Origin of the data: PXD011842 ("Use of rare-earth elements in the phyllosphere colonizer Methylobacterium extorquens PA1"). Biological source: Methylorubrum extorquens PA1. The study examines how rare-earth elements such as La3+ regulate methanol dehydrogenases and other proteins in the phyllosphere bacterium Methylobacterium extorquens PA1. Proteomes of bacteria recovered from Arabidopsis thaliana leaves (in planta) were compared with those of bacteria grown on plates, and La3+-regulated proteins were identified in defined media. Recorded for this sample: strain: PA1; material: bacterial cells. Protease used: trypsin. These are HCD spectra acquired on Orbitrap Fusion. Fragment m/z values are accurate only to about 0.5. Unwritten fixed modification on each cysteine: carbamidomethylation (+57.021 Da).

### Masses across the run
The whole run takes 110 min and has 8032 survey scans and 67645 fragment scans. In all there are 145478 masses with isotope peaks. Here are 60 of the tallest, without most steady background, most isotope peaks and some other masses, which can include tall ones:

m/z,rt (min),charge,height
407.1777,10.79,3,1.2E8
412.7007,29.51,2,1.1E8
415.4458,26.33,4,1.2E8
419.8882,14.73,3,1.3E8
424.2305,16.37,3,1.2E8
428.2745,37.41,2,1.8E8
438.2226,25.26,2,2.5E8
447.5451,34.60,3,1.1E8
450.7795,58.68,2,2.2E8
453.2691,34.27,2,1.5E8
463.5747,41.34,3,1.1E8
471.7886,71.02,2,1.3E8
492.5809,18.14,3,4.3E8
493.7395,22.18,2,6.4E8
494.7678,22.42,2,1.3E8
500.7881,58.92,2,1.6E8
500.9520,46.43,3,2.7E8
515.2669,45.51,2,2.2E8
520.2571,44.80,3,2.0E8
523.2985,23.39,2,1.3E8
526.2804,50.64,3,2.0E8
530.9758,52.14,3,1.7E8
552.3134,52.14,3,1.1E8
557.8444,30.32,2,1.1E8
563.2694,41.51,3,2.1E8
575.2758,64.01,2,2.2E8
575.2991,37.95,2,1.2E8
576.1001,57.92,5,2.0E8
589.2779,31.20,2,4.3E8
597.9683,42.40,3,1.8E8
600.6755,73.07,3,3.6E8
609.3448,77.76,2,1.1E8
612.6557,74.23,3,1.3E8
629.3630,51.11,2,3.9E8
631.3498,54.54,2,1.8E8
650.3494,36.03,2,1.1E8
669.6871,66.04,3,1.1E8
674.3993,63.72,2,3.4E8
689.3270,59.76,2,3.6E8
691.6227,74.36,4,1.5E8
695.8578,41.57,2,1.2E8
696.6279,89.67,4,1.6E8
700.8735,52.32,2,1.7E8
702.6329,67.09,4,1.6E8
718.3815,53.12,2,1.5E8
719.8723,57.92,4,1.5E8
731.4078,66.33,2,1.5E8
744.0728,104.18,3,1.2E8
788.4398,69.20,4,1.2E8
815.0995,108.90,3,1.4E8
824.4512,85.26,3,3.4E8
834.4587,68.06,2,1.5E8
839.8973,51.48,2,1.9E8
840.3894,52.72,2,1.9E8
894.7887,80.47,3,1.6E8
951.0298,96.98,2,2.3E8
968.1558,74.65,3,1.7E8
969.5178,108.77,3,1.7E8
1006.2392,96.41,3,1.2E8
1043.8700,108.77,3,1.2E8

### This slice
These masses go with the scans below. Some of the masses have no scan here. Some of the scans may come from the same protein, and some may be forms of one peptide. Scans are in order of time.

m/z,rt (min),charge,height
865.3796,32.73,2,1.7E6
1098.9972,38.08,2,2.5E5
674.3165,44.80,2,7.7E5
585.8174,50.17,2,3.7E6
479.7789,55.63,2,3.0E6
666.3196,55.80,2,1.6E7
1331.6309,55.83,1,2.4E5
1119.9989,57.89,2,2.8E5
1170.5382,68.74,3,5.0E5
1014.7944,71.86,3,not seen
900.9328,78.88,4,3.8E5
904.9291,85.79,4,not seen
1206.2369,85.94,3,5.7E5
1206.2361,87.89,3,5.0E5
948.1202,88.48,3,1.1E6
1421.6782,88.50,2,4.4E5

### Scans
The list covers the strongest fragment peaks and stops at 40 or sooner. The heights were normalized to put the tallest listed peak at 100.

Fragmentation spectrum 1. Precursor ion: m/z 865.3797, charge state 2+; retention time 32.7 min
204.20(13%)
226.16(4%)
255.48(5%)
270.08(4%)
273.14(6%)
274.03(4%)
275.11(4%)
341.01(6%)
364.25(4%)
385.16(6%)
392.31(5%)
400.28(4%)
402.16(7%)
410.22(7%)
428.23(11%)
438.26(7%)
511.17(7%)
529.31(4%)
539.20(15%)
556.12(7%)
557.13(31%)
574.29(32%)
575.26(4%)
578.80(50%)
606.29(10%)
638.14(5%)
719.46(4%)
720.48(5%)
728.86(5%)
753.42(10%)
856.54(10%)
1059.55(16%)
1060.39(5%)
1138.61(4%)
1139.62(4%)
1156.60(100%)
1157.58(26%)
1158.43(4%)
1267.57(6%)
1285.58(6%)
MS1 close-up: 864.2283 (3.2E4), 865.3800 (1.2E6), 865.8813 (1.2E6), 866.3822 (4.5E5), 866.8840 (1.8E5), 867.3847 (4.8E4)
Putative IDs:
- GDTGNEPPENLSDEAGK (confidence 0.99)
Ions assigned: 204.20 (y(2)), 275.11 (y(3)), 428.23 (b(5)-NH3), 556.12 (b(6)-H2O), 557.13 (b(6)-NH3), 574.29 (b(6)), 575.26 (b(6) iso1), 578.80 (y(11)++), 606.29 (y(6)), 719.46 (y(7)), 728.86 (y(14)++), 856.54 (p-H2O++), 1059.55 (y(10)), 1060.39 (y(10) iso1), 1138.61 (y(11)-H2O), 1139.62 (y(11)-NH3), 1156.60 (y(11)), 1157.58 (y(11) iso1), 1267.57 (y(12)-H2O), 1285.58 (y(12))

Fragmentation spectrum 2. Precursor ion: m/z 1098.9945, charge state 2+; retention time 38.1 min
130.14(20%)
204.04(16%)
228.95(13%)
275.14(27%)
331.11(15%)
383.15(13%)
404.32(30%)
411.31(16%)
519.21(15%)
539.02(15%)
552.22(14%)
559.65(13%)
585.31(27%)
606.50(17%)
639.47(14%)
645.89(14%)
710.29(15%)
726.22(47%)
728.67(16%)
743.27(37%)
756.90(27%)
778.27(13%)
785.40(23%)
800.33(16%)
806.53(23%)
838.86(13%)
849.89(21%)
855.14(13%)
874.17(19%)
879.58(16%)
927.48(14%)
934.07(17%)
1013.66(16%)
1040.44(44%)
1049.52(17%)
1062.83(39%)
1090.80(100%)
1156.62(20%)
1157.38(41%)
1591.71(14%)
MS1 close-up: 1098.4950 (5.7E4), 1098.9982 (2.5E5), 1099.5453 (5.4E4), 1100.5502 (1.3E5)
Putative IDs:
- FYRGDTGNEPPENLSDEAGK picked at isotope +1 (confidence 0.70)
- FYRGDTGNEPPEN(deam)LSDEAGK (confidence 0.15)
- none of these (confidence 0.15)
The extra dalton could be deamidation or an isotope peak.
Ions assigned (first sequence): 130.14 (y(1)-NH3), 204.04 (y(2)), 275.14 (y(3)), 404.32 (y(4)), 519.21 (y(5)), 606.50 (y(6)), 639.47 (b(5)), 1040.44 (b(9)), 1156.62 (y(11))

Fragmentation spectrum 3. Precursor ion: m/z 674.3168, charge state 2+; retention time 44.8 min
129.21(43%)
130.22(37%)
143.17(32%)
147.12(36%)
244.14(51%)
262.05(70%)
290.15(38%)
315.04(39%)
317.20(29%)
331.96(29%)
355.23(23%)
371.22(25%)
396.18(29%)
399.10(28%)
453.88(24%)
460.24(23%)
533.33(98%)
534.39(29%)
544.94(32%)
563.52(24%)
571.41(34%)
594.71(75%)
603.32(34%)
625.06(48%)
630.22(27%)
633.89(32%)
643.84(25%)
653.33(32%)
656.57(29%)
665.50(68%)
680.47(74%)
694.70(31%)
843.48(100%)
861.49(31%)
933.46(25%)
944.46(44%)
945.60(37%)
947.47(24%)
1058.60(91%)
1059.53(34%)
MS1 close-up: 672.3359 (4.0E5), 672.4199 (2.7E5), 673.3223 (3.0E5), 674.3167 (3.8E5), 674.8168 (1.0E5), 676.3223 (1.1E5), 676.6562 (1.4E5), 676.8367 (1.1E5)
Putative IDs:
- AAM(ox)NTYFSEGLK (confidence 0.99)
Ions assigned: 129.21 (y(1)-H2O), 143.17 (b(2)), 147.12 (y(1)), 262.05 (a(3)), 290.15 (b(3)), 317.20 (y(3)), 331.96 (y(6)-H2O++), 533.33 (y(5)), 534.39 (y(5) iso1), 603.32 (y(10)++), 665.50 (p-H2O++), 680.47 (y(6)), 843.48 (y(7)), 944.46 (y(8)), 1058.60 (y(9)), 1059.53 (y(9) iso1)

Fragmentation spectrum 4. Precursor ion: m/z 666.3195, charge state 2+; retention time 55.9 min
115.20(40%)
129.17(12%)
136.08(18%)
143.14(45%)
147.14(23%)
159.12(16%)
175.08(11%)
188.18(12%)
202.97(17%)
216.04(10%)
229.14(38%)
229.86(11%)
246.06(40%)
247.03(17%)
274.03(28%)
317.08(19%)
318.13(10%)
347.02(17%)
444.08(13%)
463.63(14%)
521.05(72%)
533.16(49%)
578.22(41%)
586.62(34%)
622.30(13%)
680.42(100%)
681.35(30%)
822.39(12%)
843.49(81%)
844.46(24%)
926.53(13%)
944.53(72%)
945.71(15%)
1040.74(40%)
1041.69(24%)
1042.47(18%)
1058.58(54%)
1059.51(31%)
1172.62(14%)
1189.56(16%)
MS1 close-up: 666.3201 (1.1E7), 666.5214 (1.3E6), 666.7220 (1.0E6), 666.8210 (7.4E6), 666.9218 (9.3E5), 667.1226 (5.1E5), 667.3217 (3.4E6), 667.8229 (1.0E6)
Relative to scan 3, this peptide measures about 15.99 Da lighter. Recurring here: scan 3's b(2), y(1), y(5), y(6), y(7), y(8) and y(9). Shifted by that mass: scan 3's b(3) to 274.03.
Putative IDs:
- AAMNTYFSEGLK (confidence 0.99)
Ions assigned: 115.20 (a(2)), 129.17 (y(1)-H2O), 136.08 (Imm-Y), 143.14 (b(2)), 147.14 (y(1)), 246.06 (a(3)), 274.03 (b(3)), 533.16 (y(5)), 680.42 (y(6)), 681.35 (y(6) iso1), 843.49 (y(7)), 844.46 (y(7) iso1), 926.53 (y(8)-H2O), 944.53 (y(8)), 945.71 (y(8) iso1), 1058.58 (y(9)), 1059.51 (y(9) iso1), 1172.62 (y(10)-NH3), 1189.56 (y(10))

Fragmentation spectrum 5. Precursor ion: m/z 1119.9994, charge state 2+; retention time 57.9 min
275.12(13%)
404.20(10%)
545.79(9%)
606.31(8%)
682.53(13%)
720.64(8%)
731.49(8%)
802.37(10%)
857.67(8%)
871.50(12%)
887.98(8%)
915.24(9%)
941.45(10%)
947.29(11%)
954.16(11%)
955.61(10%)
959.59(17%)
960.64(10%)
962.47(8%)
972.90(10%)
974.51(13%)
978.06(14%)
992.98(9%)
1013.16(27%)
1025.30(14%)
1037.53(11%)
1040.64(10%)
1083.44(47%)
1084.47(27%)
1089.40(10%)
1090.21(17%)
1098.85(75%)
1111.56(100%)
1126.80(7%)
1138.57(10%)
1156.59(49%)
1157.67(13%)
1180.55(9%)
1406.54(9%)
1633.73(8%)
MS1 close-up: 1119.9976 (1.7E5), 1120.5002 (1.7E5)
Compared with scan 1, this peptide measures about 509.24 Da heavier. The peaks in common include scan 1's y(3), y(6) and y(11). Shifted by that mass: that scan's b(6) to 1083.44 (b(9) here).
Putative IDs:
- (carb)-FYRGDTGNEPPENLSDEAGK (confidence 0.80)
- none of these (confidence 0.20)
Ions assigned: 275.12 (y(3)), 404.20 (y(4)), 606.31 (y(6)), 682.53 (b(5)), 954.16 (b(8)), 962.47 (y(9)), 1025.30 (y(19)++), 1083.44 (b(9)), 1084.47 (b(9) iso1), 1138.57 (y(11)-H2O), 1156.59 (y(11)), 1157.67 (y(11) iso1), 1180.55 (b(10)), 1406.54 (b(12)), 1633.73 (b(14))

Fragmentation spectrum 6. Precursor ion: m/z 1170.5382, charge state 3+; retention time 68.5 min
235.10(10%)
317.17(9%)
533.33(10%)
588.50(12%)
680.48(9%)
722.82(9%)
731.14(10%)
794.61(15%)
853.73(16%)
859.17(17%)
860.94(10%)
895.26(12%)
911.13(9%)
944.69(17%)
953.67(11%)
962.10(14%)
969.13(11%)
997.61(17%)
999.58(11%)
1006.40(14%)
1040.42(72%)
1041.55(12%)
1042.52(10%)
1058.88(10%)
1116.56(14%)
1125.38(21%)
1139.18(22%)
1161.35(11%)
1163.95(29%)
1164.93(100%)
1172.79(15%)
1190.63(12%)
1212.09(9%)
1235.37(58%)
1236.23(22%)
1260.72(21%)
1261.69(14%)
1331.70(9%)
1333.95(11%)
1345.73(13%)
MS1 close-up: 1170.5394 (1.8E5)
Putative IDs:
- FYRGDTGNEPPENLSDEAGKAAMNTYFSEGLK picked at isotope +1 (confidence 0.35)
- none of these (confidence 0.65)
Ions assigned: 317.17 (y(3)), 533.33 (y(5)), 680.48 (y(6)), 794.61 (y(15)++), 859.17 (y(16)++), 944.69 (y(8)), 1040.42 (b(9)), 1041.55 (b(9) iso1), 1125.38 (b(21)++), 1235.37 (y(23)++), 1260.72 (y(11)), 1261.69 (y(11) iso1), 1331.70 (y(12)), 1333.95 (b(25)++), 1345.73 (b(12)-H2O)

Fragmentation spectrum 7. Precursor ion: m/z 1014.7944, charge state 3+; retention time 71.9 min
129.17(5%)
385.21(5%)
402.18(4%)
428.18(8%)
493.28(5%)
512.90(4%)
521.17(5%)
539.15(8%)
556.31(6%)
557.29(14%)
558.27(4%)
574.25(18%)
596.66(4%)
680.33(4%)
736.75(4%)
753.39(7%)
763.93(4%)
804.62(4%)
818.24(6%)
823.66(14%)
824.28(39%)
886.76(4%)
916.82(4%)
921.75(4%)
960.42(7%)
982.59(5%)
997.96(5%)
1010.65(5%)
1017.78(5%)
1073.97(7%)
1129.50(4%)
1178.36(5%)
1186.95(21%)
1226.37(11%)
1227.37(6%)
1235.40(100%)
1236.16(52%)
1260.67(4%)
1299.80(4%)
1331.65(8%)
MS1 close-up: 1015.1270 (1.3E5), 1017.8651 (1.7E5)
Putative IDs:
- GDTGNEPPENLSDEAGKAAMNTYFSEGLK (confidence 0.90)
Ions assigned: 129.17 (y(1)-H2O), 556.31 (b(6)-H2O), 557.29 (b(6)-NH3), 558.27 (b(6)-NH3 iso1), 574.25 (b(6)), 680.33 (y(6)), 763.93 (b(15)++), 823.66 (y(23)+++), 1186.95 (y(22)++), 1226.37 (y(23)-H2O++), 1235.40 (y(23)++), 1260.67 (y(11)), 1299.80 (y(24)++), 1331.65 (y(12))

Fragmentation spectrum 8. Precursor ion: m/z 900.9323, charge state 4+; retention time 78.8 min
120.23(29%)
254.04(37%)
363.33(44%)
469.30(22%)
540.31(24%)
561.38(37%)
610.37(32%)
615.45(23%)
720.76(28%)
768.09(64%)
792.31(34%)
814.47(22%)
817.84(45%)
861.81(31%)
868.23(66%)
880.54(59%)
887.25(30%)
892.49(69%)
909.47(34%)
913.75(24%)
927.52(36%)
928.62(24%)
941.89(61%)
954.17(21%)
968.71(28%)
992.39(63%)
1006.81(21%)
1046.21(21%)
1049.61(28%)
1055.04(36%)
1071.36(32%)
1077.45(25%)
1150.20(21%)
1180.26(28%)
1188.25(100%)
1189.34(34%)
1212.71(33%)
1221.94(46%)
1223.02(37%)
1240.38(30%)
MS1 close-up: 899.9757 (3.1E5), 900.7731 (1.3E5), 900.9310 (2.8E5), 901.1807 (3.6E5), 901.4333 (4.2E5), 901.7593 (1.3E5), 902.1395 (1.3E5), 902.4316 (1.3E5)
Putative IDs:
- MGEPNLTALPVSSYSATFTVSPEGDGSKVEWMGR (confidence 0.90)
Ions assigned: 120.23 (Imm-F), 363.33 (y(3)), 768.09 (y(14)++), 814.47 (b(8)), 868.23 (y(16)++), 892.49 (y(25)+++), 909.47 (b(9)-H2O), 927.52 (b(9)), 928.62 (b(9) iso1), 941.89 (y(17)++), 992.39 (y(8) or y(18)++), 1049.61 (y(9)), 1071.36 (y(20)++), 1077.45 (b(21)++), 1221.94 (y(11)), 1223.02 (y(11) iso1)

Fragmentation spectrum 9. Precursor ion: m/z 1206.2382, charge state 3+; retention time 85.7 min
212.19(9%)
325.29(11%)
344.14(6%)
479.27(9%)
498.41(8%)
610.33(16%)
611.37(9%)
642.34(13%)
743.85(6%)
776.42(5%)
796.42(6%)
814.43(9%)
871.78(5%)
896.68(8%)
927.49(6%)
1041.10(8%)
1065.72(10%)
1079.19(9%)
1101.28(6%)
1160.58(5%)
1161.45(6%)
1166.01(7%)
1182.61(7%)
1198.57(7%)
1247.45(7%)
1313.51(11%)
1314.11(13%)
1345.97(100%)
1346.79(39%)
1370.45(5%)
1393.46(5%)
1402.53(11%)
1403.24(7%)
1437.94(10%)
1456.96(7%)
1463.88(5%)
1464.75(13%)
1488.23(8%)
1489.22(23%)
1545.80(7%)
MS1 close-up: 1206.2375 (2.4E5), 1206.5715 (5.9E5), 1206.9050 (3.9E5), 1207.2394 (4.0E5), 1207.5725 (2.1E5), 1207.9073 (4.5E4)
Relative to scan 8, this peptide measures about 15.99 Da heavier. Recurring here: that scan's b(8) and b(9). Moved by the same mass, divided by the ion's charge: that scan's y(9) to 1065.72, y(20)++ to 1079.19.
Putative IDs:
- MGEPNLTALPVSSYSATFTVSPEGDGSKVEWM(ox)GR (confidence 0.90)
Ions assigned: 642.34 (b(6)), 796.42 (b(8)-H2O), 814.43 (b(8)), 927.49 (b(9)), 1065.72 (y(9)), 1079.19 (y(20)++), 1160.58 (y(21)++), 1182.61 (a(12)), 1247.45 (y(23)++), 1345.97 (y(25)++), 1402.53 (y(26)++), 1437.94 (y(27)++), 1463.88 (y(13)), 1488.23 (y(28)++)

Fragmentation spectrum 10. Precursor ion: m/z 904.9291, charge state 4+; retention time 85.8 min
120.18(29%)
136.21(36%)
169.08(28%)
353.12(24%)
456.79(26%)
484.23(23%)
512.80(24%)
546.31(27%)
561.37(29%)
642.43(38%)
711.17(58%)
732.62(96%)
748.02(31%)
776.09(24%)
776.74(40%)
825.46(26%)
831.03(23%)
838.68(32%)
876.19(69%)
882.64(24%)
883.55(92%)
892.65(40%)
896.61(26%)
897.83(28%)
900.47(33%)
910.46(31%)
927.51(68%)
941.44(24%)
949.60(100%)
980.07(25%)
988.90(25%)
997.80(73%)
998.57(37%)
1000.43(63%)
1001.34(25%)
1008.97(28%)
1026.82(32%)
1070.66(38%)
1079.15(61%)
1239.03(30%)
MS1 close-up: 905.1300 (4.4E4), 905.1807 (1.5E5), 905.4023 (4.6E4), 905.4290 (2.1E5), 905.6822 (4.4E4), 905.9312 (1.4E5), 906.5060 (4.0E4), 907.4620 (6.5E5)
The same neutral mass as scan 9, in a different charge state and at about the same time. Shared peaks include that scan's b(6), b(9) and y(20)++.
Putative IDs:
- MGEPNLTALPVSSYSATFTVSPEGDGSKVEWM(ox)GR (confidence 0.90)
Ions assigned: 120.18 (Imm-F), 136.21 (Imm-Y), 512.80 (b(10)++), 642.43 (b(6)), 732.62 (y(13)++), 776.09 (y(14)++), 825.46 (y(15)++), 876.19 (y(16)++), 897.83 (y(25)+++), 900.47 (p-H2O++++), 927.51 (b(9)), 949.60 (y(17)++), 1000.43 (y(18)++), 1079.15 (y(20)++)

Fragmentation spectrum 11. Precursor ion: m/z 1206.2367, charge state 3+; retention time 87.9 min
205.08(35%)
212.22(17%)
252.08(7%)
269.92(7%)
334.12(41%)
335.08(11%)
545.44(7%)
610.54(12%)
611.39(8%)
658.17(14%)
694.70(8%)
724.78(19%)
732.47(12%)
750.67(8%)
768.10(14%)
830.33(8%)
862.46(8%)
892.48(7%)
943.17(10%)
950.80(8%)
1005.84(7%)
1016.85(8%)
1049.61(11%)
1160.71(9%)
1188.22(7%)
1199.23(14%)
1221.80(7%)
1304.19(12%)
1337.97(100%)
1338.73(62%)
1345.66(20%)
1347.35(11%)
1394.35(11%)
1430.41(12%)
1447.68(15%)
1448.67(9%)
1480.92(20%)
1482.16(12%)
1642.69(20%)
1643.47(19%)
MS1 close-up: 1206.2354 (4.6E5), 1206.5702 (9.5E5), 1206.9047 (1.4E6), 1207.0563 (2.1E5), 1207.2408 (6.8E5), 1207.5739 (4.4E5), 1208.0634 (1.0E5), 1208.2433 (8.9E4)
Compared with scan 8, the neutral mass is about 15.99 Da heavier. The peaks in common include that scan's y(9), y(14)++ and y(25)+++. Shifted by that mass: scan 8's b(8) to 830.33.
Putative IDs:
- M(ox)GEPNLTALPVSSYSATFTVSPEGDGSKVEWMGR (confidence 0.90)
Ions assigned: 205.08 (b(2)), 334.12 (b(3)), 658.17 (b(6)), 768.10 (y(14)++), 830.33 (b(8)), 892.48 (y(25)+++), 1049.61 (y(9)), 1304.19 (b(26)-H2O++), 1337.97 (y(25)++), 1394.35 (y(26)++), 1447.68 (y(13)), 1448.67 (y(13) iso1), 1642.69 (y(31)++)

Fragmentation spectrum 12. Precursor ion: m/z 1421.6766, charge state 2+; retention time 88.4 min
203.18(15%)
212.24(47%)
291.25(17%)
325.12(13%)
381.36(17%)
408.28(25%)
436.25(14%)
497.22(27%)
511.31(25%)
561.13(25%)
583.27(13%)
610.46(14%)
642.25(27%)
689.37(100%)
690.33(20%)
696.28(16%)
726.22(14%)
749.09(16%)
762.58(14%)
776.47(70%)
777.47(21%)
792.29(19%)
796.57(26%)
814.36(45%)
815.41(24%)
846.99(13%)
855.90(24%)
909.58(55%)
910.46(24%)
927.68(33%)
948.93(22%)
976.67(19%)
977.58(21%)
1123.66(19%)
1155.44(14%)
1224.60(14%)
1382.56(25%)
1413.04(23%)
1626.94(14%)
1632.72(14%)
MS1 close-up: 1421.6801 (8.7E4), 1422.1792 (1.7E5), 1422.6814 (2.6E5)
Compared with scan 8, the neutral mass is about 758.36 Da lighter. Shared peaks include scan 8's b(8) and b(9). Moved by the same mass: that scan's y(9) to 291.25 (y(3) here).
Putative IDs:
- MGEPNLTALPVSSYSATFTVSPEGDGSK (confidence 0.90)
Ions assigned: 291.25 (y(3)), 511.31 (b(5)-H2O), 642.25 (b(6)), 689.37 (y(7)), 690.33 (y(7) iso1), 726.22 (b(7)-NH3), 776.47 (y(8)), 777.47 (y(8) iso1), 796.57 (b(8)-H2O), 814.36 (b(8)), 815.41 (b(8) iso1), 909.58 (b(9)-H2O), 927.68 (b(9)), 976.67 (y(10)), 1123.66 (b(11) or y(11)), 1224.60 (y(12)), 1382.56 (y(14)), 1413.04 (p-H2O++), 1632.72 (y(16))

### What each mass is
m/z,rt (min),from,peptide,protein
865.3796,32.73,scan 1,GDTGNEPPENLSDEAGK,mxaD
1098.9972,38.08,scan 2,FYRGDTGNEPPENLSDEAGK picked at isotope +1 (uncertain),"mxaD, if the peptide is right"
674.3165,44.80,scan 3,AAM(ox)NTYFSEGLK,mxaD
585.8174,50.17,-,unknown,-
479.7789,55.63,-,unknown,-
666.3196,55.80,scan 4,AAMNTYFSEGLK,mxaD
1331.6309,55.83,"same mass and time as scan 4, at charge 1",AAMNTYFSEGLK,mxaD
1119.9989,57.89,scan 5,(carb)-FYRGDTGNEPPENLSDEAGK (uncertain),"mxaD, if the peptide is right"
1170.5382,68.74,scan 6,FYRGDTGNEPPENLSDEAGKAAMNTYFSEGLK picked at isotope +1 (only a guess),"mxaD, if the peptide is right"
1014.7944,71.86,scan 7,GDTGNEPPENLSDEAGKAAMNTYFSEGLK,mxaD
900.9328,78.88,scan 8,MGEPNLTALPVSSYSATFTVSPEGDGSKVEWMGR,mxaD
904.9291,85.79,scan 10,MGEPNLTALPVSSYSATFTVSPEGDGSKVEWM(ox)GR,mxaD
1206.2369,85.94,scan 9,MGEPNLTALPVSSYSATFTVSPEGDGSKVEWM(ox)GR,mxaD
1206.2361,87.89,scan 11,M(ox)GEPNLTALPVSSYSATFTVSPEGDGSKVEWMGR,mxaD
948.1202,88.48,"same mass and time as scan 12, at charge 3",MGEPNLTALPVSSYSATFTVSPEGDGSK,mxaD
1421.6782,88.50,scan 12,MGEPNLTALPVSSYSATFTVSPEGDGSK,mxaD

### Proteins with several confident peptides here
- Scans 1, 3, 4, 7, 8, 9, 10, 11 and 12: 5 peptides of MxaD protein (mxaD, Q49142, Methylorubrum extorquens). These scans cover residues 99-132 and 136-164 of its 176 residues. Scans 2, 5 and 6 may belong here too.